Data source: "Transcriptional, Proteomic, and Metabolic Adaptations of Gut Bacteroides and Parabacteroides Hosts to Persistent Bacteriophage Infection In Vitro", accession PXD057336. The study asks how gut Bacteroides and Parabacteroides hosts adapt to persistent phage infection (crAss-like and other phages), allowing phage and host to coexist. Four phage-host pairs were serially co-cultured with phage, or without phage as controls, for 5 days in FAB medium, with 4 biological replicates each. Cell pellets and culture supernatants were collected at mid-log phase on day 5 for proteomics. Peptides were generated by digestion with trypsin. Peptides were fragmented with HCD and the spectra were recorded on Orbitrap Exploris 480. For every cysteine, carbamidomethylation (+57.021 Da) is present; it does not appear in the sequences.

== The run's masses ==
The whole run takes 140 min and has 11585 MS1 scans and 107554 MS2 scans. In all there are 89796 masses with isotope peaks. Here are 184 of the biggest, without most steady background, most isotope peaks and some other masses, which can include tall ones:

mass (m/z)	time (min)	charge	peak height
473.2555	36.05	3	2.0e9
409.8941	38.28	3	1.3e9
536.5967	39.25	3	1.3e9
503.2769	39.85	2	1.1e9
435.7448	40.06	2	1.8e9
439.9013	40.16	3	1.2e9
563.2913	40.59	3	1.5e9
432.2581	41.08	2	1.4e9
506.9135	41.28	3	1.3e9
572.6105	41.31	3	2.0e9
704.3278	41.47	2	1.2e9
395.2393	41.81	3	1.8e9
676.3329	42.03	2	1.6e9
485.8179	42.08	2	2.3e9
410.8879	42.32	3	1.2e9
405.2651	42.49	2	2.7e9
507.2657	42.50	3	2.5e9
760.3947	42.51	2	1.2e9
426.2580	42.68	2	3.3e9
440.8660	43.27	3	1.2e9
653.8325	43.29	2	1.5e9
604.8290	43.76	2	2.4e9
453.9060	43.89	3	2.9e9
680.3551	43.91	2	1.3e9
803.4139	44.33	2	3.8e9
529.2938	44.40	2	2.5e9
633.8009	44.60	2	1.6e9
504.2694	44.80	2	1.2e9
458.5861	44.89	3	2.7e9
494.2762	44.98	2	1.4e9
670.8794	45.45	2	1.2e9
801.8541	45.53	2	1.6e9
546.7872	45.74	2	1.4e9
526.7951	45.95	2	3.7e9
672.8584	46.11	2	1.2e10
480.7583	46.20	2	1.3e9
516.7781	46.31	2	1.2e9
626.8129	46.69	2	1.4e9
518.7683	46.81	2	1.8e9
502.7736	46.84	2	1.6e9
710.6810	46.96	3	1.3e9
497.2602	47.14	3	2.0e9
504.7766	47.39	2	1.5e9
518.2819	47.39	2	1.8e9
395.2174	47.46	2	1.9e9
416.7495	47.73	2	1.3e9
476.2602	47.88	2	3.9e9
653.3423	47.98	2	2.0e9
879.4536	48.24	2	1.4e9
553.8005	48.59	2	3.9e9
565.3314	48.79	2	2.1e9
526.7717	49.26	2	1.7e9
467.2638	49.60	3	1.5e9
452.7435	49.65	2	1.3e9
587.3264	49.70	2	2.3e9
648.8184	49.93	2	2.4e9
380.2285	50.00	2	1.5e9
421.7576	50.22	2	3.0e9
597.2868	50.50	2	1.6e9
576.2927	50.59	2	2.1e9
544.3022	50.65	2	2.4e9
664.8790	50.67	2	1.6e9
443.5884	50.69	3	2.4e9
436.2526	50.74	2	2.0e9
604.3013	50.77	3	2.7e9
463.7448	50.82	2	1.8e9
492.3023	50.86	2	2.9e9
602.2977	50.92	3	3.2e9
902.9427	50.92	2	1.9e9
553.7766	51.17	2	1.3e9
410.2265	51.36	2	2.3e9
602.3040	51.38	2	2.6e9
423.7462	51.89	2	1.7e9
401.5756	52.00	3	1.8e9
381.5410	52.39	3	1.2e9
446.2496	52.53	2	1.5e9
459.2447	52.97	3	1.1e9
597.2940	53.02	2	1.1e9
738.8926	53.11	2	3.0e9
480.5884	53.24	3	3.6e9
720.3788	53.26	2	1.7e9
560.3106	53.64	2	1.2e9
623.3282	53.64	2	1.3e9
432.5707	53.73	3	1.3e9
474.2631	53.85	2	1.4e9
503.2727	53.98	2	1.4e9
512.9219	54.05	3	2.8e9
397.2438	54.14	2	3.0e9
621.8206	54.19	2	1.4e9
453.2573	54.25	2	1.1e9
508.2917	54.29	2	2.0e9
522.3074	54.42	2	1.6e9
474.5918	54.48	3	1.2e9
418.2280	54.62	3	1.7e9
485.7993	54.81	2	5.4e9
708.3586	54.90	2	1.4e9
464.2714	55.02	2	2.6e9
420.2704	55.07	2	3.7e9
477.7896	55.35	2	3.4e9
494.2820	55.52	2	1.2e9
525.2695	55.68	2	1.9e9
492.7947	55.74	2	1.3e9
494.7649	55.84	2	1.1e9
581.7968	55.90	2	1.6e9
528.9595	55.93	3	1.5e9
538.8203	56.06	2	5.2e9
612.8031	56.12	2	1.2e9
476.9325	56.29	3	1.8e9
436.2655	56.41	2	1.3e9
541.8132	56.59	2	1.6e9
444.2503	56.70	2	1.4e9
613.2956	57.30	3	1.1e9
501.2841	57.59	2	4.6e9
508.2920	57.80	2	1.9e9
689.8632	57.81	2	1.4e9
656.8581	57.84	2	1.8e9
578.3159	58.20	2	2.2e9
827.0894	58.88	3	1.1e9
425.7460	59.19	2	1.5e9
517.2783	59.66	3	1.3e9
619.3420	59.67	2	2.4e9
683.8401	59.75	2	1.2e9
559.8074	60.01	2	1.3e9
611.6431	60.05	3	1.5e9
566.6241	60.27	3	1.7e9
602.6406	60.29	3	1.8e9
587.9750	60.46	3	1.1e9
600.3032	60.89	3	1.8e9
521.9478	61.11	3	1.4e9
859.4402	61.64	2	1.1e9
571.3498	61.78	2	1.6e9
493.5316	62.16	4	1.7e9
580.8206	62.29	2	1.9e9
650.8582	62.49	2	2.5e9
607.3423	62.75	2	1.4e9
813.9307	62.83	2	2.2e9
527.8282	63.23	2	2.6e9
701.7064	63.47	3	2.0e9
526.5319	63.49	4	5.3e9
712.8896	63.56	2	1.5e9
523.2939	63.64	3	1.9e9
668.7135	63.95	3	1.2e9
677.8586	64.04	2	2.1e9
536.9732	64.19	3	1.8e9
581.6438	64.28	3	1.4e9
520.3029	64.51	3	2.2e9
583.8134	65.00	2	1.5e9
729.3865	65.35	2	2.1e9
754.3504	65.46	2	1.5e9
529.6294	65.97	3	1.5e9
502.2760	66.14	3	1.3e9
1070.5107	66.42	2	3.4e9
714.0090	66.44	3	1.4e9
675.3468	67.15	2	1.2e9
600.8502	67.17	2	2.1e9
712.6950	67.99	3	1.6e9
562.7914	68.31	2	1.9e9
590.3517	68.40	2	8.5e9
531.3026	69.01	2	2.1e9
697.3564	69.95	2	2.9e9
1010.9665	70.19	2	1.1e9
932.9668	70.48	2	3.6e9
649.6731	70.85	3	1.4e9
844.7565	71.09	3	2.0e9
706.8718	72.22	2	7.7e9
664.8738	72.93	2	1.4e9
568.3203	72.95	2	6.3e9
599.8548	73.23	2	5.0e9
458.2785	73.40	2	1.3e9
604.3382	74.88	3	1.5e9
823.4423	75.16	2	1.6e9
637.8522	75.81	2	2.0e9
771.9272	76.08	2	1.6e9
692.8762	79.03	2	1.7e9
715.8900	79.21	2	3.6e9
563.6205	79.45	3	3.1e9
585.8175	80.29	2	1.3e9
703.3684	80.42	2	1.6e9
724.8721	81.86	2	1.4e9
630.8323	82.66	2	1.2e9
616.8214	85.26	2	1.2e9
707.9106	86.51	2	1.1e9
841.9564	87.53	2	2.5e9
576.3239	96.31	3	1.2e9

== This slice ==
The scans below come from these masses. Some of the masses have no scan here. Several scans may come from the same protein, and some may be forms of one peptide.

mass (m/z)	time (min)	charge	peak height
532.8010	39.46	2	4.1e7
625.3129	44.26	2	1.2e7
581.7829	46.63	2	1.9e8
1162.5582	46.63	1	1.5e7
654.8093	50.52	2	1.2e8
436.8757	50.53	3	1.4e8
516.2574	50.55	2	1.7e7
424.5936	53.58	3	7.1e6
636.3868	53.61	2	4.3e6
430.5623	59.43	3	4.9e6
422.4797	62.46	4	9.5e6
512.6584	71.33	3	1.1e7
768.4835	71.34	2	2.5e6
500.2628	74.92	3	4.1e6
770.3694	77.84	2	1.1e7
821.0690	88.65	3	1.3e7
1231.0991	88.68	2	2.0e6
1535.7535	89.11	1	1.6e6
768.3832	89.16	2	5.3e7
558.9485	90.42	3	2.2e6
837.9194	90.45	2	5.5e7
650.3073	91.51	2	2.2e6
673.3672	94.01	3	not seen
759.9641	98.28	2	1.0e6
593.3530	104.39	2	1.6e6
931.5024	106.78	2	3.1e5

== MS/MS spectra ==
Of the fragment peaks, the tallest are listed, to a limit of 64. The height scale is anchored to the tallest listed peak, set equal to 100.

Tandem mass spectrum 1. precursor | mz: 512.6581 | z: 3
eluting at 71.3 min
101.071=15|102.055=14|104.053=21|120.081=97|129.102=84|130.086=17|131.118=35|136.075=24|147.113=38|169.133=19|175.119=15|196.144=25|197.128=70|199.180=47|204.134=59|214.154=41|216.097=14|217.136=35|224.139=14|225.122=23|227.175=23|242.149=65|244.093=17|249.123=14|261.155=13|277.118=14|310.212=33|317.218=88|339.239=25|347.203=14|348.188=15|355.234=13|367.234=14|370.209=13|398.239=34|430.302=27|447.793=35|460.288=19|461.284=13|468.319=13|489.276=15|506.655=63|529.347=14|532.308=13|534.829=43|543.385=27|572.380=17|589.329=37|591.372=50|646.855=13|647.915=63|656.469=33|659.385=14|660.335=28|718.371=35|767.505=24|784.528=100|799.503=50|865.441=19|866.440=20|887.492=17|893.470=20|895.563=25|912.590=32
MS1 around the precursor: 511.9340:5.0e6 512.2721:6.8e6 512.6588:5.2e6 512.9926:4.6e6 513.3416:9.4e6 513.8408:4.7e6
Peak identities: 147.11 = y1+ +K, 261.16 = y2+ +N, 348.19 = y3+ +S, 532.31 = y5+ +AL, 534.83 = y10++, 591.37 = y11++ +L, 647.92 = y12++ +L, 242.15 = b2+ +QI, 355.23 = b3+ +L, 468.32 = b4+ +L, 129.10 = y1-H2O+, 130.09 = y1-NH3+, 224.14 = b2-H2O+, 225.12 = b2-NH3+, 529.35 = b10-H2O++, 101.07 = a1+, 214.15 = a2+, 506.66 = p-H2O+++, 310.21 = int(PIV)
Possible sequences:
- QILLARPIVALSNK, probability 99%
Protein: PhoH family protein (DWX27_07780, A0A3E4I5E6, Bacteroides intestinalis)

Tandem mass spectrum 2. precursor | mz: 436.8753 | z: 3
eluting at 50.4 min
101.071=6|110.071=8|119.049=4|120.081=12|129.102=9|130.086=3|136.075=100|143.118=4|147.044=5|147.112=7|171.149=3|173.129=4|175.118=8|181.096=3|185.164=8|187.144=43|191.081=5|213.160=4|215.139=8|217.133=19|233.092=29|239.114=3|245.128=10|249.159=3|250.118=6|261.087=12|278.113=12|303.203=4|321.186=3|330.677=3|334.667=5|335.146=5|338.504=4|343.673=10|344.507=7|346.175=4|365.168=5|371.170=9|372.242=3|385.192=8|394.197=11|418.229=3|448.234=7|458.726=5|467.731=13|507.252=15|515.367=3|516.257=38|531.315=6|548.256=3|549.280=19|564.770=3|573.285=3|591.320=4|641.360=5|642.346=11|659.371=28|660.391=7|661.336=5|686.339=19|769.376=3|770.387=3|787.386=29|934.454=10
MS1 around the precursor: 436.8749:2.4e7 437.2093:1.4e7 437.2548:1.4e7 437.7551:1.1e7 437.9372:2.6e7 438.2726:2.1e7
Peak identities: 175.12 = y1+ +R, 335.15 = y2+ +C, 448.23 = y3+ +I, 549.28 = y4+ +T, 686.34 = y5+ +H, 343.67 = y5++, 787.39 = y6+ +T, 394.20 = y6++, 934.45 = y7+ +F, 467.73 = y7++, 516.26 = y8++ +P, 344.51 = y8+++, 278.11 = b2+ +YN, 334.67 = y5-H2O++, 769.38 = y6-H2O+, 385.19 = y6-H2O++, 458.73 = y7-H2O++, 507.25 = y8-H2O++, 564.77 = y9-NH3++, 261.09 = b2-NH3+, 250.12 = a2+, 187.14 = int(TI-CO), 215.14 = int(TI), 217.13 = int(PF-CO), 239.11 = int(TH), 245.13 = int(PF), 346.18 = int(PFT), 110.07 = imm(H), 120.08 = imm(F), 136.08 = imm(Y)
Possible sequences:
- YNPFTHTICR, probability 99%
Protein: PhoH family protein (DWX27_07780, A0A3E4I5E6, Bacteroides intestinalis)

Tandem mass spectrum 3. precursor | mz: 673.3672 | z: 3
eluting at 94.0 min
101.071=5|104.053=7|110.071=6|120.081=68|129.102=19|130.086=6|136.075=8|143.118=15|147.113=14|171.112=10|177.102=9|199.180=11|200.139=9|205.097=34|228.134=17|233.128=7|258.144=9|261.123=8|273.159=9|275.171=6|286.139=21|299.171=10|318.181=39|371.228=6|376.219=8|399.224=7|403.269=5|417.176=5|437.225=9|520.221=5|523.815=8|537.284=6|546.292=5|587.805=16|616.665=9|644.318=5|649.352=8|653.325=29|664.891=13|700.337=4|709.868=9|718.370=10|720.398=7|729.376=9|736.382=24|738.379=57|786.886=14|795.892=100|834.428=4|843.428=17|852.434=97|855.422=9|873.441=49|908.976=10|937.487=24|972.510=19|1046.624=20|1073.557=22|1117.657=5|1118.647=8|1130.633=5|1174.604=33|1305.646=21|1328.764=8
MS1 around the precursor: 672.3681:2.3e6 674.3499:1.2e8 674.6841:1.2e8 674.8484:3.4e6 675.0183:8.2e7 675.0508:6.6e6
Peak identities: 1118.65 = y9+, 1328.76 = y11+ +PL, 664.89 = y11++, 616.67 = y15+++, 171.11 = b2+ +VA, 200.14 = y3-NH3++, 720.40 = y12-NH3++, 143.12 = a2+, 101.07 = imm(Q), 104.05 = imm(M), 120.08 = imm(F), 136.08 = imm(Y)
Possible sequences:
- VAPYMQPLFDNLNVIKR, probability 55%
- VVYLEDEEIAVIRRGEK, probability 15%
- other, probability 30%
The fragments do not clearly separate these candidates.
Protein: PhoH family protein (DWX27_07780, A0A3E4I5E6, Bacteroides intestinalis), if the peptide is right
Likely also present: FGILDGLMTTVHSTTATQK (3+), giving 147.11 = y1+, 205.10 = b2+, 275.17 = y2+, 318.18 = b3+, 376.22 = y3+, 546.29 = b5+, 649.35 = y6+, 736.38 = y7+, 873.44 = y8+, 972.51 = y9+, 1073.56 = y10+, 1174.60 = y11+, 1305.65 = y12+

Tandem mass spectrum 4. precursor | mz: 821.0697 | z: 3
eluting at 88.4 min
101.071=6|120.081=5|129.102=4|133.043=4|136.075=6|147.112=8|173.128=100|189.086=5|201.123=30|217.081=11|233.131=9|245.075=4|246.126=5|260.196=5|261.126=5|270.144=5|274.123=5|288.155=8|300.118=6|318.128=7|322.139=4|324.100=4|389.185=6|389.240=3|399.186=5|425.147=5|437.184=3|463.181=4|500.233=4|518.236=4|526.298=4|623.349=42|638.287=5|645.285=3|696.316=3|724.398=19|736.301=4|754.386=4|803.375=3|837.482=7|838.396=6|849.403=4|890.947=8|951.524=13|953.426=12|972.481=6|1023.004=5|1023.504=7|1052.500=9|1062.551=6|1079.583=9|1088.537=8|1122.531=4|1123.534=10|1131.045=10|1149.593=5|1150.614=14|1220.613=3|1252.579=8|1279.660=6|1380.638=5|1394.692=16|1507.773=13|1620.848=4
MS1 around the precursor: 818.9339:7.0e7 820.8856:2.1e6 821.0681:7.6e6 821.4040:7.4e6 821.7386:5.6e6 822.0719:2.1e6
Peak identities: 147.11 = y1+ +K, 260.20 = y2+ +I, 389.24 = y3+ +E, 526.30 = y4+ +H, 623.35 = y5+ +P, 724.40 = y6+ +T, 837.48 = y7+ +L, 951.52 = y8+ +N, 1079.58 = y9+ +Q, 1150.61 = y10+ +A, 1279.66 = y11+ +E, 1394.69 = y12+ +D, 1507.77 = y13+ +I, 754.39 = y13++, 1620.85 = y14+ +I, 890.95 = y15++ +C, 972.48 = y16++ +Y, 1023.00 = y17++ +T, 1131.05 = y19++ +SE, 201.12 = b2+ +SL, 288.16 = b3+ +S, 129.10 = y1-H2O+, 1062.55 = y9-NH3+, 1122.53 = y19-NH3++, 270.14 = b3-H2O+, 399.19 = b4-H2O+, 500.23 = b5-H2O+, 173.13 = a2+, 189.09 = int(SE-CO), 217.08 = int(SE), 245.08 = int(DE), 246.13 = int(CI-CO), 274.12 = int(CI), 300.12 = int(SET-H2O), 318.13 = int(SET), 324.10 = int(YC), 425.15 = int(TYC), 437.18 = int(YCI), 101.07 = imm(Q), 133.04 = imm(C(cam)), 136.08 = imm(Y), 1023.50 = y17++ iso1
Possible sequences:
- SLSETYCIIDEAQNLTPHEIK, probability 99%
Protein: PhoH family protein (DWX27_07780, A0A3E4I5E6, Bacteroides intestinalis)

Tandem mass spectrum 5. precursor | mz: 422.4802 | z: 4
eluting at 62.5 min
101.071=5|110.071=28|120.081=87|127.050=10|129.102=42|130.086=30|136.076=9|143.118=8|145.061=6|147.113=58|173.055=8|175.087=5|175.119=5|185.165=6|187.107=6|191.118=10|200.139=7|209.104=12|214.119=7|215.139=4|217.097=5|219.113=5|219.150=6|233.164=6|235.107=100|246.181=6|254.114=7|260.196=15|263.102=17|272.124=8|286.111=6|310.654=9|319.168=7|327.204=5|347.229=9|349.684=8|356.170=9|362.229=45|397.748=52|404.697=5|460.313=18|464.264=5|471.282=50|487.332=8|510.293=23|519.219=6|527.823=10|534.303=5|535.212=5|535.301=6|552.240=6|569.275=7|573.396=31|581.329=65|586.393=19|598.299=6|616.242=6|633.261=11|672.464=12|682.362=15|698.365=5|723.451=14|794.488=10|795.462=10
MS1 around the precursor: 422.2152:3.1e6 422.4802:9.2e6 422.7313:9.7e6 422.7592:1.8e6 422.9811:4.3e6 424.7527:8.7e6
Peak identities: 147.11 = y1+ +K, 260.20 = y2+ +L, 586.39 = y5+ +VNL, 723.45 = y6+ +H, 362.23 = y6++, 794.49 = y7+ +A, 397.75 = y7++, 471.28 = y8++ +F, 527.82 = y9++ +L, 519.22 = b4+, 633.26 = b5+ +N, 129.10 = y1-H2O+, 130.09 = y1-NH3+, 616.24 = b5-NH3+, 191.12 = int(FA-CO), 209.10 = int(AH), 214.12 = int(VN), 219.11 = int(FA), 327.20 = int(VNL), 356.17 = int(FAH), 464.26 = int(HVNL), 101.07 = imm(Q), 110.07 = imm(H), 120.08 = imm(F)
Possible sequences:
- M[Oxidation]KDQNLFAHVNLLK, probability 75%
- M[Oxidation]KDQNIFAHVNLLK, probability 20%
These differ only by I and L, which have the same mass.
Protein: PhoH family protein (DWX27_07780, A0A3E4I5E6, Bacteroides intestinalis)

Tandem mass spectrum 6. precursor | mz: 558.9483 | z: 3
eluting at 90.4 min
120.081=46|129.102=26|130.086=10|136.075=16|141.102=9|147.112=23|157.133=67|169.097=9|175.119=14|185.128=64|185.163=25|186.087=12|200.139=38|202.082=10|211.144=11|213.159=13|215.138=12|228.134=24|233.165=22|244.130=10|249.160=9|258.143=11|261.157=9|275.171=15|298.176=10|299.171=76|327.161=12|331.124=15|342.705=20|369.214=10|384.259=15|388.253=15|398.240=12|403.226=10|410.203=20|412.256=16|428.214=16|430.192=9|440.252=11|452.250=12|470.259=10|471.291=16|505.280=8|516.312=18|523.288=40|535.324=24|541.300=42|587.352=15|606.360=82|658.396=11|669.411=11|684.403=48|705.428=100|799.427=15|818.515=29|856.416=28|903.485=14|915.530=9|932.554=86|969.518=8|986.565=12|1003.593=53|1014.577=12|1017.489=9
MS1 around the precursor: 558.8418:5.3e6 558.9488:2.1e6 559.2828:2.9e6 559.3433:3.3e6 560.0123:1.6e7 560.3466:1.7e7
Peak identities: 175.12 = y1+ +R, 403.23 = y3+ +ID, 516.31 = y4+ +L, 587.35 = y5+ +A, 684.40 = y6+ +P, 342.71 = y6++, 799.43 = y7+ +D, 202.08 = b2+ +SN, 331.12 = b3+ +E, 430.19 = b4+ +V, 120.08 = imm(F)
Possible sequences:
- SNEVFEGIDPALIDR, probability 99%
Protein: PhoH family protein (DWX27_07780, A0A3E4I5E6, Bacteroides intestinalis)
Likely also present: IANLVAFLQK (2+), giving 147.11 = y1+, 185.13 = b2+, 275.17 = y2+, 299.17 = b3+, 388.25 = y3+, 412.26 = b4+, 535.32 = y4+, 606.36 = y5+, 705.43 = y6+, 818.52 = y7+, 932.55 = y8+, 1003.59 = y9+

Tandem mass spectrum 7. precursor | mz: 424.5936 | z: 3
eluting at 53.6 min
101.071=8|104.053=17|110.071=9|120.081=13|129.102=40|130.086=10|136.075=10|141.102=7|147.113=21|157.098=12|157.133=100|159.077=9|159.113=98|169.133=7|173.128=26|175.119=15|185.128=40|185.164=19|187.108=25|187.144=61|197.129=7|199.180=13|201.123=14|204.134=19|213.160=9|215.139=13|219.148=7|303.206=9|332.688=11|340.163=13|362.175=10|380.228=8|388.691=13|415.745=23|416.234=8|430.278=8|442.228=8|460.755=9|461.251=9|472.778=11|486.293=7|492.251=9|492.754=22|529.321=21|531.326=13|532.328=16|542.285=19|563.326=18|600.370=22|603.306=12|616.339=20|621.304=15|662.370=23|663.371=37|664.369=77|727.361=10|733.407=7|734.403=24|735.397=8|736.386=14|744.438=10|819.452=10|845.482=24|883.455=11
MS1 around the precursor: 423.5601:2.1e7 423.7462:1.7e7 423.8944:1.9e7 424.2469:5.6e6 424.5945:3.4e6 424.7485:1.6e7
Peak identities: 175.12 = y1+ +R, 616.34 = y5+, 744.44 = y6+ +K, 845.48 = y7+ +T, 472.78 = y8++ +V, 529.32 = y9++ +L, 215.14 = b2+ +TI, 197.13 = b2-H2O+, 187.14 = a2+
Possible sequences:
- TILVTKDVNLR, probability 90%
Protein: PhoH family protein (DWX27_07780, A0A3E4I5E6, Bacteroides intestinalis)

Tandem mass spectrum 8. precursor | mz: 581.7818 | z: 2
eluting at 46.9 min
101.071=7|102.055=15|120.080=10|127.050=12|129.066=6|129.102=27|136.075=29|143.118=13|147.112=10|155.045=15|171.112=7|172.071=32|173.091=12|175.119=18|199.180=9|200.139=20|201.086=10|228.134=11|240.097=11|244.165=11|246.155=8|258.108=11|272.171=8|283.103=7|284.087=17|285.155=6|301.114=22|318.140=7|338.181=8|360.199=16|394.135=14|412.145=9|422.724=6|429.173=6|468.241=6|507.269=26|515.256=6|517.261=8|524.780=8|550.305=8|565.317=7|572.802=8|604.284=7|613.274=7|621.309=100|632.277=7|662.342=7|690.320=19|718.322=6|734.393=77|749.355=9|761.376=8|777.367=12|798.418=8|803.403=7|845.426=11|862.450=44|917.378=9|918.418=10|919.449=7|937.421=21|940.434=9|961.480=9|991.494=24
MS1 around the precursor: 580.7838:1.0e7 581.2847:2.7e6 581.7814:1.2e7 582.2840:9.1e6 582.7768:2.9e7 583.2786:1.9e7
Peak identities: 175.12 = y1+ +R, 246.16 = y2+ +A, 360.20 = y3+ +N, 507.27 = y4+ +F, 621.31 = y5+ +N, 734.39 = y6+ +I, 862.45 = y7+ +Q, 991.49 = y8+ +E, 172.07 = b2+ +GN, 301.11 = b3+ +E, 429.17 = b4+ +Q, 604.28 = y5-NH3+, 845.43 = y7-NH3+, 155.05 = b2-NH3+, 283.10 = b3-H2O+, 284.09 = b3-NH3+, 412.15 = b4-NH3+, 200.14 = int(IN-CO), 228.13 = int(IN), 240.10 = int(EQ-H2O), 258.11 = int(EQ), 101.07 = imm(Q), 102.06 = imm(E), 120.08 = imm(F)
Possible sequences:
- GNEQINFNAR, probability 99%
Protein: PhoH family protein (DWX27_07780, A0A3E4I5E6, Bacteroides intestinalis)

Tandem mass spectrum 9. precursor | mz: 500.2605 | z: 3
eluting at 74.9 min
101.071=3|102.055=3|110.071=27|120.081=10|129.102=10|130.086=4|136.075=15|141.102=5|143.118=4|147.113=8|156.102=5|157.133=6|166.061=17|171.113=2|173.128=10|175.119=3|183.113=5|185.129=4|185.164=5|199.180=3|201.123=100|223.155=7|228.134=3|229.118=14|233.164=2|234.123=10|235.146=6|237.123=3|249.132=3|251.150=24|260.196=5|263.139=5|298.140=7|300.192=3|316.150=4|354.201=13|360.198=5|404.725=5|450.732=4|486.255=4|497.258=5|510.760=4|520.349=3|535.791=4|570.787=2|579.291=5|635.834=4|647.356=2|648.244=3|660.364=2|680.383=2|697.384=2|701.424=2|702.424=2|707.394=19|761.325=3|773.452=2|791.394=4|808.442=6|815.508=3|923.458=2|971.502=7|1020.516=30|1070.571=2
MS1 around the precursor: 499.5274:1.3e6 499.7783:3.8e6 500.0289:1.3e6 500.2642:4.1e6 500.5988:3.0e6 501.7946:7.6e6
Peak identities: 147.11 = y1+ +K, 260.20 = y2+ +L, 520.35 = y4+ +FI, 680.38 = y5+ +C, 923.46 = y7+ +NE, 1020.52 = y8+ +P, 510.76 = y8++, 579.29 = y9++ +H, 635.83 = y10++ +I, 229.12 = b2+ +DI, 129.10 = y1-H2O+, 130.09 = y1-NH3+, 201.12 = a2+, 223.16 = int(IH-CO), 251.15 = int(IH), 648.24 = int(PNECF), 761.33 = int(PNECFI), 102.06 = imm(E), 110.07 = imm(H), 120.08 = imm(F)
Possible sequences:
- DIIHPNECFILK, probability 99%
Protein: PhoH family protein (DWX27_07780, A0A3E4I5E6, Bacteroides intestinalis)
Likely also present: DLSIVYTPLHGAGR (3+), giving 175.12 = y1+, 316.15 = b3+, 360.20 = y4+, 497.26 = y5+, 707.39 = y7+, 808.44 = y8+, 971.50 = y9+, 1070.57 = y10+

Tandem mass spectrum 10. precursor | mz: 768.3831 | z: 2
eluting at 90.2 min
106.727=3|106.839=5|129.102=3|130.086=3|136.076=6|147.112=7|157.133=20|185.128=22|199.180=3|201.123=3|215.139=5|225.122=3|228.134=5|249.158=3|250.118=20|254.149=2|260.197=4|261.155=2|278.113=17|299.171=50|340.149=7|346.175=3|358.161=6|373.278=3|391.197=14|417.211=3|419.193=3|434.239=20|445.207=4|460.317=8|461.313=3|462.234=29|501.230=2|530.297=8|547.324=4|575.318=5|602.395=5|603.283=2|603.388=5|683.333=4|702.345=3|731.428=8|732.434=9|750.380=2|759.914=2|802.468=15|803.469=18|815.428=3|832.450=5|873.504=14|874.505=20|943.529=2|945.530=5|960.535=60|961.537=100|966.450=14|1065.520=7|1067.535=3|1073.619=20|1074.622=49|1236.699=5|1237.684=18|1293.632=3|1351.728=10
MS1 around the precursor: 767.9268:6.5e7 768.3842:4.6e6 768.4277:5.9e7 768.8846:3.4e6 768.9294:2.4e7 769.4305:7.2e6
Peak identities: 147.11 = y1+ +K, 261.16 = y2+ +N, 750.38 = y6+, 966.45 = y8+ +TD, 1065.52 = y9+ +V, 1293.63 = y11+ +DL, 358.16 = b3+ +ELD, 129.10 = y1-H2O+, 130.09 = y1-NH3+, 391.20 = y3-NH3+, 225.12 = b2-H2O+, 340.15 = b3-H2O+, 215.14 = a2+
Possible sequences:
- ELDLVTDDNLFNK, probability 90%
Protein: PhoH family protein (DWX27_07780, A0A3E4I5E6, Bacteroides intestinalis)
Likely also present: ALNYISAAEAASLIK (2+), giving 185.13 = b2+, 260.20 = y2+, 299.17 = b3+, 373.28 = y3+, 462.23 = b4+, 575.32 = b5+, 731.43 = y7+, 802.47 = y8+, 873.50 = y9+, 960.54 = y10+, 1073.62 = y11+

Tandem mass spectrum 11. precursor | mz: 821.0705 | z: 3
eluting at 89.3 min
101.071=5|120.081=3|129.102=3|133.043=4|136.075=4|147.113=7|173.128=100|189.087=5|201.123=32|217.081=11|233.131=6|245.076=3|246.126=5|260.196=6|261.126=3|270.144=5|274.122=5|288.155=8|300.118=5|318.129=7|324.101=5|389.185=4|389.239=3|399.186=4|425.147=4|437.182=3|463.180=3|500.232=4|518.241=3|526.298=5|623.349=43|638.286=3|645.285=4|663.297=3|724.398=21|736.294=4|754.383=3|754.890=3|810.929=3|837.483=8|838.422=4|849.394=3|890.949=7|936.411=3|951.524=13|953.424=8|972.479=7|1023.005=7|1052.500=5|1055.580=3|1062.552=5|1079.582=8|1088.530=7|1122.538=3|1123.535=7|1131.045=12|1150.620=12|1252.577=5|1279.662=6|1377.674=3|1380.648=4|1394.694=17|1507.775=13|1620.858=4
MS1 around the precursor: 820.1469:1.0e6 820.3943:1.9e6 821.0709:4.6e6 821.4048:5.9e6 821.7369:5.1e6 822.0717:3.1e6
Same precursor as scan 4. Shared peaks include that scan's y12+, y13+, y13++, y14+, y15++, y16++, y17++ and y19++.
Peak identities: 147.11 = y1+ +K, 260.20 = y2+ +I, 389.24 = y3+ +E, 526.30 = y4+ +H, 623.35 = y5+ +P, 724.40 = y6+ +T, 837.48 = y7+ +L, 951.52 = y8+ +N, 1079.58 = y9+ +Q, 1150.62 = y10+ +A, 1279.66 = y11+ +E, 1394.69 = y12+ +D, 1507.78 = y13+ +I, 754.38 = y13++, 1620.86 = y14+ +I, 810.93 = y14++, 890.95 = y15++ +C, 972.48 = y16++ +Y, 1023.01 = y17++ +T, 1131.05 = y19++ +SE, 201.12 = b2+ +SL, 288.16 = b3+ +S, 518.24 = b5+ +ET, 129.10 = y1-H2O+, 1062.55 = y9-NH3+, 1377.67 = y12-NH3+, 270.14 = b3-H2O+, 399.19 = b4-H2O+, 500.23 = b5-H2O+, 663.30 = b6-H2O+, 936.41 = b8-H2O+, 173.13 = a2+, 189.09 = int(SE-CO), 217.08 = int(SE), 245.08 = int(DE), 246.13 = int(CI-CO), 274.12 = int(CI), 300.12 = int(SET-H2O), 318.13 = int(SET), 324.10 = int(YC), 425.15 = int(TYC), 437.18 = int(YCI), 101.07 = imm(Q), 133.04 = imm(C(cam)), 136.08 = imm(Y), 754.89 = y13++ iso1
Possible sequences:
- SLSETYCIIDEAQNLTPHEIK, probability 99%
Protein: PhoH family protein (DWX27_07780, A0A3E4I5E6, Bacteroides intestinalis)

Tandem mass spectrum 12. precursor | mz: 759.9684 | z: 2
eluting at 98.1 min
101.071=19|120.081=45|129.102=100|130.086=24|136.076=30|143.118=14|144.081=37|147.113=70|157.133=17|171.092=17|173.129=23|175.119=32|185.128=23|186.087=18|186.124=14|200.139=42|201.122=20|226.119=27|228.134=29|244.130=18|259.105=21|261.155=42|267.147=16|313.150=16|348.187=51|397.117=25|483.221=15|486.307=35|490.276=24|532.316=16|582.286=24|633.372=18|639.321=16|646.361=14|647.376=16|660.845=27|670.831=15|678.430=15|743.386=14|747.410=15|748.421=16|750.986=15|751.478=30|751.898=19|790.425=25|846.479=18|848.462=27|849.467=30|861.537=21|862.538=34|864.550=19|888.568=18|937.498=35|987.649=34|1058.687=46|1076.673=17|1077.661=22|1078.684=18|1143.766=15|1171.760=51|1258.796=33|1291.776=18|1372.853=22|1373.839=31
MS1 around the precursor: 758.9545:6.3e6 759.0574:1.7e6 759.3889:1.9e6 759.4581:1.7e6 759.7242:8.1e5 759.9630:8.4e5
Relative to scan 1, this peptide measures about 17.03 Da lighter. The peaks in common include that scan's y1+, y2+, y3+ and y5+.
Peak identities: 147.11 = y1+ +K, 261.16 = y2+ +N, 348.19 = y3+ +S, 532.32 = y5+ +AL, 678.43 = b6+, 888.57 = b8+ +PI, 987.65 = b9+ +V, 1058.69 = b10+ +A, 1171.76 = b11+ +L, 1258.80 = b12+ +S, 1372.85 = b13+ +N, 129.10 = y1-H2O+, 130.09 = y1-NH3+, 244.13 = y2-NH3+, 1143.77 = a11+, 101.07 = imm(Q)
Possible sequences:
- [Gln->pyro-Glu]-QILLARPIVALSNK, probability 98%
Protein: PhoH family protein (DWX27_07780, A0A3E4I5E6, Bacteroides intestinalis)

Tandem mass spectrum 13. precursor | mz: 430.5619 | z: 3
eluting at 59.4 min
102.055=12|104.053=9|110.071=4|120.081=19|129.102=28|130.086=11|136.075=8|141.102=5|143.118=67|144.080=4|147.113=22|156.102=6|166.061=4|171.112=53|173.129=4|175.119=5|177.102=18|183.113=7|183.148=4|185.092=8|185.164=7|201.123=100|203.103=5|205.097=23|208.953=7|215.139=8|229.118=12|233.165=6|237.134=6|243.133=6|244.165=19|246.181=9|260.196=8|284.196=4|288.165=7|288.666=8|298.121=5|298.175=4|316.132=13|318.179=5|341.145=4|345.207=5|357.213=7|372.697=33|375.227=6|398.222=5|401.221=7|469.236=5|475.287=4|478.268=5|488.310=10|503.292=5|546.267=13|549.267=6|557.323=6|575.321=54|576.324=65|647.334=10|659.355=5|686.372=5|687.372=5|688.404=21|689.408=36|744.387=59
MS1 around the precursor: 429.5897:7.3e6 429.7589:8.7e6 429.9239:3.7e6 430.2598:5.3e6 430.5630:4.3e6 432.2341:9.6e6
Peak identities: 147.11 = y1+ +K, 475.29 = y4+ +AKE, 647.33 = y6+ +GD, 744.39 = y7+ +P, 372.70 = y7++, 229.12 = b2+ +DI, 129.10 = y1-H2O+, 130.09 = y1-NH3+, 201.12 = a2+, 318.18 = int(IGF), 341.15 = int(PGDA), 469.24 = int(PGDAK), 102.06 = imm(E), 120.08 = imm(F)
Possible sequences:
- DIGFLPGDAKEK, probability 90%
Protein: PhoH family protein (DWX27_07780, A0A3E4I5E6, Bacteroides intestinalis)
Likely also present: AVIPSMIK (2+), giving 171.11 = b2+, 260.20 = y2+, 284.20 = b3+, 478.27 = y4+, 575.32 = y5+, 688.40 = y6+

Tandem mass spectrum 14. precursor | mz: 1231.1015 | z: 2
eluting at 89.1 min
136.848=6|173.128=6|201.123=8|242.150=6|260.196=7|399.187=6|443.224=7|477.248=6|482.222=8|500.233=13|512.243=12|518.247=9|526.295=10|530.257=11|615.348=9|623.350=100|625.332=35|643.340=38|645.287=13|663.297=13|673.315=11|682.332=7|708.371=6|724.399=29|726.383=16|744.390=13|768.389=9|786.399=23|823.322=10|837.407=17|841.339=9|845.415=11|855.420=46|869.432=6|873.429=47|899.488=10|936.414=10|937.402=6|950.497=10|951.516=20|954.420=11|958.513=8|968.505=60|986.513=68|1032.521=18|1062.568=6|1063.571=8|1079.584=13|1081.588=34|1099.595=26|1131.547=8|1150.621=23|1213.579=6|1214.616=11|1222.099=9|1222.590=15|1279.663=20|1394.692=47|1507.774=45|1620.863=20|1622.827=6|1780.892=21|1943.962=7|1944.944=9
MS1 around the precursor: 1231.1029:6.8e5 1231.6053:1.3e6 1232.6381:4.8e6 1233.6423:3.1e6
The same neutral mass as scan 4, at another charge. Recurring here: that scan's y5+, y6+, y9+, y10+, y11+, y12+, y13+ and y14+.
Peak identities: 260.20 = y2+ +IK, 526.30 = y4+ +HE, 623.35 = y5+ +P, 724.40 = y6+ +T, 1079.58 = y9+ +QNL, 1150.62 = y10+ +A, 1279.66 = y11+ +E, 1394.69 = y12+ +D, 1507.77 = y13+ +I, 1620.86 = y14+ +I, 1780.89 = y15+ +C, 1943.96 = y16+ +Y, 201.12 = b2+ +SL, 518.25 = b5+ +SET, 841.34 = b7+ +YC, 954.42 = b8+ +I, 399.19 = b4-H2O+, 500.23 = b5-H2O+, 663.30 = b6-H2O+, 823.32 = b7-H2O+, 936.41 = b8-H2O+, 173.13 = a2+, 1222.10 = p-H2O++, 1222.59 = p-NH3++, 477.25 = int(PHEI)
Possible sequences:
- SLSETYCIIDEAQNLTPHEIK, probability 99%
Protein: PhoH family protein (DWX27_07780, A0A3E4I5E6, Bacteroides intestinalis)

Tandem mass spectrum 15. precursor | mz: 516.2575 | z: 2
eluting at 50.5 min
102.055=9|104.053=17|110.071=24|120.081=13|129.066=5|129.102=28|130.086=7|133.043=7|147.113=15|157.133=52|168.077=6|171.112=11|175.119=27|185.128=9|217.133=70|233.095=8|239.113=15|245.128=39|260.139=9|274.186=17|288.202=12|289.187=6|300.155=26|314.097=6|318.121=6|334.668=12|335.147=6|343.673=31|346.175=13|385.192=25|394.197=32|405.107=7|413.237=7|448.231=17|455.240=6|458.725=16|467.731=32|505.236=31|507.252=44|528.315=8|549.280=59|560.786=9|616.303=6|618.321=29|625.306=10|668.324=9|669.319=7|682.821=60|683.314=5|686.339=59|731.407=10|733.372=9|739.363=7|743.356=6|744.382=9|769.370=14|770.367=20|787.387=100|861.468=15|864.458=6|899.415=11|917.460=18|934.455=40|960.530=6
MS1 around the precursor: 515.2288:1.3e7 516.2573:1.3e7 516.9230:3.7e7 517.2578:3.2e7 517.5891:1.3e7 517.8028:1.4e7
Compared with scan 2, this peptide measures about 277.10 Da lighter. The two peak together, so the shorter may have broken off the longer in the ion source. Recurring here: scan 2's y3+, y4+, y5+, y5++, y6+, y6++, y7+ and y7++.
Peak identities: 175.12 = y1+ +R, 335.15 = y2+ +C, 448.23 = y3+ +I, 549.28 = y4+ +T, 686.34 = y5+ +H, 343.67 = y5++, 787.39 = y6+ +T, 394.20 = y6++, 934.46 = y7+ +F, 467.73 = y7++, 245.13 = b2+ +PF, 346.18 = b3+ +T, 318.12 = y2-NH3+, 668.32 = y5-H2O+, 334.67 = y5-H2O++, 769.37 = y6-H2O+, 770.37 = y6-NH3+, 385.19 = y6-H2O++, 458.73 = y7-H2O++, 217.13 = a2+, 507.25 = p-H2O++, 239.11 = int(TH), 110.07 = imm(H), 120.08 = imm(F), 133.04 = imm(C(cam))
Possible sequences:
- PFTHTICR, probability 99%
Protein: PhoH family protein (DWX27_07780, A0A3E4I5E6, Bacteroides intestinalis)

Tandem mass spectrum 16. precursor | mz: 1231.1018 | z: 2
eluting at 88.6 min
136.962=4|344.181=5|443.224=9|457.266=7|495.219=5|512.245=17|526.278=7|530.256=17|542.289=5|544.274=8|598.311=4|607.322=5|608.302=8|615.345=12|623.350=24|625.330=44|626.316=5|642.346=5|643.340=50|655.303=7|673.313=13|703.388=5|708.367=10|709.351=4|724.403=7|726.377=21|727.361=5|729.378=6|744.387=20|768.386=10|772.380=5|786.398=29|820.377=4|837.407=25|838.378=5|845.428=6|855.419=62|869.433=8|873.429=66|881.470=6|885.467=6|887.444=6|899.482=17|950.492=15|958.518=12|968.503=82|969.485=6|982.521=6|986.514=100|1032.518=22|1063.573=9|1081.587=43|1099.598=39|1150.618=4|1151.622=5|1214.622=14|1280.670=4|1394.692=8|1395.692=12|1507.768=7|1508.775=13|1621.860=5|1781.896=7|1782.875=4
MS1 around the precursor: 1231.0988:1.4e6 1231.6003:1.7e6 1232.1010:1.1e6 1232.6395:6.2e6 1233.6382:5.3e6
The same precursor as scan 14. The peaks in common include that scan's y5+, y6+, y10+, y12+ and y13+.
Peak identities: 623.35 = y5+, 724.40 = y6+ +T, 1150.62 = y10+, 1394.69 = y12+ +DE, 1507.77 = y13+ +I, 1151.62 = y10+ iso1, 1395.69 = y12+ iso1, 1508.78 = y13+ iso1
Possible sequences:
- SLSETYCIIDEAQNLTPHEIK, probability 90%
Protein: PhoH family protein (DWX27_07780, A0A3E4I5E6, Bacteroides intestinalis)

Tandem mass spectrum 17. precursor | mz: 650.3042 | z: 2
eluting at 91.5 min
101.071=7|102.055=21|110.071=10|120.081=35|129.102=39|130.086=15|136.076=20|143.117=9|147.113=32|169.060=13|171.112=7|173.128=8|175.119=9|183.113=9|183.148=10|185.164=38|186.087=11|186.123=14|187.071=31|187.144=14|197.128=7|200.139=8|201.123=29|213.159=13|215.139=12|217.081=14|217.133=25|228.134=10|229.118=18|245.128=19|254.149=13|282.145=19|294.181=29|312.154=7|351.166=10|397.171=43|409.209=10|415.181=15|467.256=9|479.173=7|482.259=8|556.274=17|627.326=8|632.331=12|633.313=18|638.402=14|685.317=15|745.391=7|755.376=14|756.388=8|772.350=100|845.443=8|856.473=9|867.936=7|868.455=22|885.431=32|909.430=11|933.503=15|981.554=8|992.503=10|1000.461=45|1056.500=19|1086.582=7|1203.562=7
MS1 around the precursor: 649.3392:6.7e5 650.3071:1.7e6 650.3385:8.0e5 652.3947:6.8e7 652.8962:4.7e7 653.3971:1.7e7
Peak identities: 147.11 = y1+ +K, 294.18 = y2+ +F, 409.21 = y3+ +D, 556.27 = y4+ +F, 685.32 = y5+ +E, 772.35 = y6+ +S, 885.43 = y7+ +I, 1000.46 = y8+ +D, 187.07 = b2+ +EG, 415.18 = b4+ +LD, 129.10 = y1-H2O+, 130.09 = y1-NH3+, 169.06 = b2-H2O+, 282.15 = b3-H2O+, 397.17 = b4-H2O+, 102.06 = a1+, 143.12 = int(GL-CO), 171.11 = int(GL), 173.13 = int(IS-CO), 183.11 = int(IS-H2O), 201.12 = int(IS), 217.08 = int(SE), 229.12 = int(LD), 479.17 = int(SEFD), 120.08 = imm(F)
Possible sequences:
- EGLDISEFDFK, probability 70%
- EGIDLSEFDFK, probability 20%
These differ only by I and L, which have the same mass.
Protein: PhoH family protein (DWX27_07780, A0A3E4I5E6, Bacteroides intestinalis)

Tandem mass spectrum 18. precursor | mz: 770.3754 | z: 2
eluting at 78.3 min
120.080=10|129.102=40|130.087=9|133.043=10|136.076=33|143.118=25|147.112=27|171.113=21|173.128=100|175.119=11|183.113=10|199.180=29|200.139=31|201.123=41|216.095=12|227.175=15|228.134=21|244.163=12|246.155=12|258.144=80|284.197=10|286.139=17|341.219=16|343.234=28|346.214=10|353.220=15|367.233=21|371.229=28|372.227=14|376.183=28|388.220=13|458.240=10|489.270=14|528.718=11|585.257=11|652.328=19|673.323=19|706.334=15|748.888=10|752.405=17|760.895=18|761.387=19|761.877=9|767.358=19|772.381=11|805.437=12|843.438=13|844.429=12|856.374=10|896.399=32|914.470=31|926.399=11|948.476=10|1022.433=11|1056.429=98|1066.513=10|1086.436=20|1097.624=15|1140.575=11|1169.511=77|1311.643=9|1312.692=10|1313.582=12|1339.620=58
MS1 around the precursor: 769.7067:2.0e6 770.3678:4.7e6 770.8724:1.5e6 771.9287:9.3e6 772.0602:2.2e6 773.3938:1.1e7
Peak identities: 147.11 = y1+ +K, 376.18 = y3+ +ND, 489.27 = y4+ +I, 652.33 = y5+ +Y, 767.36 = y6+ +D, 896.40 = y7+ +E, 1056.43 = y8+ +C, 528.72 = y8++, 1169.51 = y9+ +L, 585.26 = y9++, 1339.62 = y11+ +GL, 201.12 = b2+ +SI, 258.14 = b3+ +G, 371.23 = b4+ +L, 129.10 = y1-H2O+, 130.09 = y1-NH3+, 183.11 = b2-H2O+, 353.22 = b4-H2O+, 173.13 = a2+, 343.23 = a4+, 143.12 = int(IG-CO), 171.11 = int(IG), 199.18 = int(LL-CO), 200.14 = int(IN-CO), 227.18 = int(LL), 228.13 = int(IN), 284.20 = int(IGL), 133.04 = imm(C(cam)), 136.08 = imm(Y)
Possible sequences:
- SIGLLCEDYINDK, probability 99%
Protein: PhoH family protein (DWX27_07780, A0A3E4I5E6, Bacteroides intestinalis)

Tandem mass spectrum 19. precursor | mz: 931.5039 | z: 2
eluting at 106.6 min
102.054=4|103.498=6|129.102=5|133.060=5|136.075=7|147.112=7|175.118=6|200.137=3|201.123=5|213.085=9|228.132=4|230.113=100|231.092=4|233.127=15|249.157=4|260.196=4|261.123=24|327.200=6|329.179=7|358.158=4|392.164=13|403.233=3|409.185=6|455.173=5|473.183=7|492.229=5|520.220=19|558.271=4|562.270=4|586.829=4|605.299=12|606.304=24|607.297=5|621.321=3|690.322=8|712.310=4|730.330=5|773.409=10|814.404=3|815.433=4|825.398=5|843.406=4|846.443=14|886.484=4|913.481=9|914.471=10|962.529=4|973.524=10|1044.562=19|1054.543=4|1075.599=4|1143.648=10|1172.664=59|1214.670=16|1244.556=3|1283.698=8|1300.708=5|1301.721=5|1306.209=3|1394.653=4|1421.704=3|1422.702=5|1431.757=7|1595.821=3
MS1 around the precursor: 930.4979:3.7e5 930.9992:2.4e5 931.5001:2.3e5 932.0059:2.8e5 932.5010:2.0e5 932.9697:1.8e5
Peak identities: 147.11 = y1+ +K, 260.20 = y2+ +I, 962.53 = y8+, 1075.60 = y9+ +L, 1172.66 = y10+ +P, 586.83 = y10++, 1300.71 = y11+ +Q, 1431.76 = y12+ +M, 846.44 = y14++ +PY, 562.27 = b5+, 690.32 = b6+ +Q, 129.10 = y1-H2O+, 1283.70 = y11-NH3+, 327.20 = int(LNV), 392.16 = int(PYM), 520.22 = int(PYMQ), 136.08 = imm(Y), 1301.72 = y11+ iso1
Possible sequences:
- VAPYMQPLFDNLNVIK, probability 90%
Protein: PhoH family protein (DWX27_07780, A0A3E4I5E6, Bacteroides intestinalis)

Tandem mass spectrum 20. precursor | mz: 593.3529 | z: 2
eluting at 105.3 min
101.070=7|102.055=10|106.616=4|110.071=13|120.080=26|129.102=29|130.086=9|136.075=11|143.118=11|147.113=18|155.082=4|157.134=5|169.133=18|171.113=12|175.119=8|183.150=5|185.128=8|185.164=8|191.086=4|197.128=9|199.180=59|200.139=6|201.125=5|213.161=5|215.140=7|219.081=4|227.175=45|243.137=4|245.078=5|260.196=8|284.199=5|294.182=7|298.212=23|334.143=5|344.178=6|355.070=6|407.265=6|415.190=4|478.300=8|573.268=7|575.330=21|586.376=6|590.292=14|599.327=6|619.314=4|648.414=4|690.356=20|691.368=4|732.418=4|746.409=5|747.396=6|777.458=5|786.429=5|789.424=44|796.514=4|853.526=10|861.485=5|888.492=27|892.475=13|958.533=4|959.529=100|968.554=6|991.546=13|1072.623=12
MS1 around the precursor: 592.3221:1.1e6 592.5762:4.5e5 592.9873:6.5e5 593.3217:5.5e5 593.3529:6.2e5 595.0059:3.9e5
Peak identities: 175.12 = y1+ +R, 575.33 = y4+ +WLT, 690.36 = y5+ +D, 789.42 = y6+ +V, 888.49 = y7+ +V, 959.53 = y8+ +A, 1072.62 = y9+ +L, 227.18 = b2+ +IL, 298.21 = b3+ +A, 199.18 = a2+, 143.12 = int(AV-CO), 157.13 = int(LA-CO), 171.11 = int(AV), 185.13 = int(LA), 197.13 = int(LT-H2O), 215.14 = int(LT), 284.20 = int(LAV)
Possible sequences:
- ILAVVDWLTR, probability 99%
Protein: PhoH family protein (DWX27_07780, A0A3E4I5E6, Bacteroides intestinalis)
Likely also present: AKDFQPVVDEAVALFK (3+), giving 147.11 = y1+, 200.14 = b2+, 294.18 = y2+, 407.27 = y3+, 478.30 = y4+, 590.29 = b5+, 892.48 = y8+, 991.55 = y9+

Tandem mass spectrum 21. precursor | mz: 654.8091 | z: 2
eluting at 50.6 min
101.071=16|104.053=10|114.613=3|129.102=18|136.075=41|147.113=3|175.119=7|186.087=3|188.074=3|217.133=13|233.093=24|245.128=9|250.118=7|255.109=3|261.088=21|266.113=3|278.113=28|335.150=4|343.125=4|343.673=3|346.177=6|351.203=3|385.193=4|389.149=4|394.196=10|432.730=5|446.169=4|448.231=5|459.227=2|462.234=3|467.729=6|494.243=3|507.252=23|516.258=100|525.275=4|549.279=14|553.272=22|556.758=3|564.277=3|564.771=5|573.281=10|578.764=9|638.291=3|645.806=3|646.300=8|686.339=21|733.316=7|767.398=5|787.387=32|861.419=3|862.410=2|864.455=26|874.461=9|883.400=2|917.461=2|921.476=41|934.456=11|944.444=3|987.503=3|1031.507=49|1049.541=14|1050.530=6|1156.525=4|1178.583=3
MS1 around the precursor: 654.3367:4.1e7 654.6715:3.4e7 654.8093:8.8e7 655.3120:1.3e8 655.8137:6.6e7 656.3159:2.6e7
The same neutral mass as scan 2, in a different charge state and at about the same time. The peaks in common include that scan's y4+, y5+, y5++, y6+, y6++, y7+, y7++ and y8++.
Peak identities: 175.12 = y1+ +R, 335.15 = y2+ +C, 448.23 = y3+ +I, 549.28 = y4+ +T, 686.34 = y5+ +H, 343.67 = y5++, 787.39 = y6+ +T, 394.20 = y6++, 934.46 = y7+ +F, 467.73 = y7++, 1031.51 = y8+ +P, 516.26 = y8++, 573.28 = y9++ +N, 278.11 = b2+ +YN, 385.19 = y6-H2O++, 507.25 = y8-H2O++, 564.28 = y9-H2O++, 564.77 = y9-NH3++, 261.09 = b2-NH3+, 250.12 = a2+, 645.81 = p-H2O++, 646.30 = p-NH3++, 217.13 = int(PF-CO), 245.13 = int(PF), 346.18 = int(PFT), 136.08 = imm(Y)
Possible sequences:
- YNPFTHTICR, probability 99%
Protein: PhoH family protein (DWX27_07780, A0A3E4I5E6, Bacteroides intestinalis)
Likely also present: MEQGPLTGSYAR (2+), giving 389.15 = b3+, 446.17 = b4+, 553.27 = y5+, 767.40 = y7+, 864.46 = y8+, 921.48 = y9+, 1049.54 = y10+, 1178.58 = y11+

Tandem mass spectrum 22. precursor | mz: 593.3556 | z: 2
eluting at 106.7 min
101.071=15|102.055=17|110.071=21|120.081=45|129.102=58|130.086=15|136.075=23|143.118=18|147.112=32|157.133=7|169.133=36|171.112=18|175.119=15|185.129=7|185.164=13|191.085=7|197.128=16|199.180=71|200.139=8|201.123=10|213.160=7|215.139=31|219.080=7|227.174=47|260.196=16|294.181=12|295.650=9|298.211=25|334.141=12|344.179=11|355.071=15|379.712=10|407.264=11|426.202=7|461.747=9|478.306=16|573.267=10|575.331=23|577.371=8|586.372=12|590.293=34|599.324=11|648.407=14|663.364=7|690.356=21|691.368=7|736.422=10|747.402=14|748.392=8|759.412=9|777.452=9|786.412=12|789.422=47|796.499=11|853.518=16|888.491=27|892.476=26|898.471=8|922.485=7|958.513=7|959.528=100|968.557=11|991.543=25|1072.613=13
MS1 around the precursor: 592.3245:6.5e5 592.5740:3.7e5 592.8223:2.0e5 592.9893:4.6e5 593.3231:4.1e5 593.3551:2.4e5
The same precursor as scan 20. Recurring here: scan 20's b3+, y1+, y4+, y5+, y6+, y7+, y8+ and y9+.
Peak identities: 175.12 = y1+ +R, 575.33 = y4+ +WLT, 690.36 = y5+ +D, 789.42 = y6+ +V, 888.49 = y7+ +V, 959.53 = y8+ +A, 1072.61 = y9+ +L, 227.17 = b2+ +IL, 298.21 = b3+ +A, 199.18 = a2+
Possible sequences:
- ILAVVDWLTR, probability 99%
Protein: PhoH family protein (DWX27_07780, A0A3E4I5E6, Bacteroides intestinalis)
Likely also present: AKDFQPVVDEAVALFK (3+), giving 147.11 = y1+, 200.14 = b2+, 294.18 = y2+, 407.26 = y3+, 577.37 = y5+, 590.29 = b5+, 648.41 = y6+, 777.45 = y7+, 786.41 = b7+, 892.48 = y8+, 991.54 = y9+

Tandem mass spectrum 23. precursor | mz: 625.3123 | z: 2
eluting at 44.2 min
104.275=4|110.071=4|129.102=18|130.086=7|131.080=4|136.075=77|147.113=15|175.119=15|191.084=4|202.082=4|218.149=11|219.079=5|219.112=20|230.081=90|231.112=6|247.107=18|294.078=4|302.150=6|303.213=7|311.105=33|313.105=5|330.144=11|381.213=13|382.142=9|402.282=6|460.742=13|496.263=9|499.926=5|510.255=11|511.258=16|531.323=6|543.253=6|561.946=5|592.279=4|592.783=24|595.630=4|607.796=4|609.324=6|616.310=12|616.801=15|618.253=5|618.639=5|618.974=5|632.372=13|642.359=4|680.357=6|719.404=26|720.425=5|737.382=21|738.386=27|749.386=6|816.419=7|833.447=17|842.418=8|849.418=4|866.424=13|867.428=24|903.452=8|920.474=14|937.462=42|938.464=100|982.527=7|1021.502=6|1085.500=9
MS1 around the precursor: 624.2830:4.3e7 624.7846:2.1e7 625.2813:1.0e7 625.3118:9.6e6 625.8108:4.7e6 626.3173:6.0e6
Peak identities: 175.12 = y1+ +R, 303.21 = y2+ +K, 402.28 = y3+ +V, 531.32 = y4+ +E, 632.37 = y5+ +T, 719.40 = y6+ +S, 833.45 = y7+ +N, 920.47 = y8+ +S, 460.74 = y8++, 496.26 = y9++ +A, 330.14 = b3+ +[Gln->pyro-Glu]-QFA, 618.25 = b6+ +SNS, 816.42 = y7-NH3+, 903.45 = y8-NH3+, 231.11 = a2+, 302.15 = a3+, 616.31 = p-H2O++, 616.80 = p-NH3++
Possible sequences:
- [Gln->pyro-Glu]-QFASNSTEVKR, probability 99%
Protein: PhoH family protein (DWX27_07780, A0A3E4I5E6, Bacteroides intestinalis)
Likely also present: YM[Oxidation]AEGAVEYAK (2+), giving 147.11 = y1+, 218.15 = y2+, 311.11 = b2+, 381.21 = y3+, 382.14 = b3+, 510.26 = y4+, 609.32 = y5+, 680.36 = y6+, 737.38 = y7+, 866.42 = y8+, 937.46 = y9+

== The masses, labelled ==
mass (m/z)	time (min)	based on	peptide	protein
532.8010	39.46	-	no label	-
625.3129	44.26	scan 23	[Gln->pyro-Glu]-QFASNSTEVKR	PhoH family protein (A0A3E4I5E6)
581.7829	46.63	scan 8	GNEQINFNAR	PhoH family protein (A0A3E4I5E6)
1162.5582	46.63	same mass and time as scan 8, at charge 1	GNEQINFNAR	PhoH family protein (A0A3E4I5E6)
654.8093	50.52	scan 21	YNPFTHTICR	PhoH family protein (A0A3E4I5E6)
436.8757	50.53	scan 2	YNPFTHTICR	PhoH family protein (A0A3E4I5E6)
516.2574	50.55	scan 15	PFTHTICR	PhoH family protein (A0A3E4I5E6)
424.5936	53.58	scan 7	TILVTKDVNLR	PhoH family protein (A0A3E4I5E6)
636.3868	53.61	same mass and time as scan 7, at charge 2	TILVTKDVNLR	PhoH family protein (A0A3E4I5E6)
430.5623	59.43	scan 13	DIGFLPGDAKEK	PhoH family protein (A0A3E4I5E6)
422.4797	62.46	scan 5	M[Oxidation]KDQNLFAHVNLLK (I or L uncertain)	PhoH family protein (A0A3E4I5E6)
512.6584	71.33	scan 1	QILLARPIVALSNK	PhoH family protein (A0A3E4I5E6)
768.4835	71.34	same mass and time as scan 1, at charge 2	QILLARPIVALSNK	PhoH family protein (A0A3E4I5E6)
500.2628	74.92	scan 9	DIIHPNECFILK	PhoH family protein (A0A3E4I5E6)
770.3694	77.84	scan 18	SIGLLCEDYINDK	PhoH family protein (A0A3E4I5E6)
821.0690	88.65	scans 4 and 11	SLSETYCIIDEAQNLTPHEIK	PhoH family protein (A0A3E4I5E6)
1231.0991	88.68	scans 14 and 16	SLSETYCIIDEAQNLTPHEIK	PhoH family protein (A0A3E4I5E6)
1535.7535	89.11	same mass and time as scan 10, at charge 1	ELDLVTDDNLFNK	PhoH family protein (A0A3E4I5E6)
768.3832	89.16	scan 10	ELDLVTDDNLFNK	PhoH family protein (A0A3E4I5E6)
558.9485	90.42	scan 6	SNEVFEGIDPALIDR	PhoH family protein (A0A3E4I5E6)
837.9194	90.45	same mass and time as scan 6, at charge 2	SNEVFEGIDPALIDR	PhoH family protein (A0A3E4I5E6)
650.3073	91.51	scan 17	EGLDISEFDFK (I or L uncertain)	PhoH family protein (A0A3E4I5E6)
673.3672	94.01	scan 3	VAPYMQPLFDNLNVIKR (uncertain)	PhoH family protein (A0A3E4I5E6), if the peptide is right
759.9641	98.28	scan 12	[Gln->pyro-Glu]-QILLARPIVALSNK	PhoH family protein (A0A3E4I5E6)
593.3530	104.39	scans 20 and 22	ILAVVDWLTR	PhoH family protein (A0A3E4I5E6)
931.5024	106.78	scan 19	VAPYMQPLFDNLNVIK	PhoH family protein (A0A3E4I5E6)

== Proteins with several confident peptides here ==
- Scans 1, 2, 4, 5, 6, 7, 8, 9, 10, 11, 12, 13, 14, 15, 16, 17, 18, 19, 20, 21, 22 and 23: 16 peptides of PhoH family protein (DWX27_07780, A0A3E4I5E6, Bacteroides intestinalis). These scans cover residues 45-54, 59-71, 107-116, 123-133, 138-150, 160-174, 180-202, 212-221, 279-320, 322-332, 354-374 and 414-427 of its 441 residues. Scan 3 may belong here too.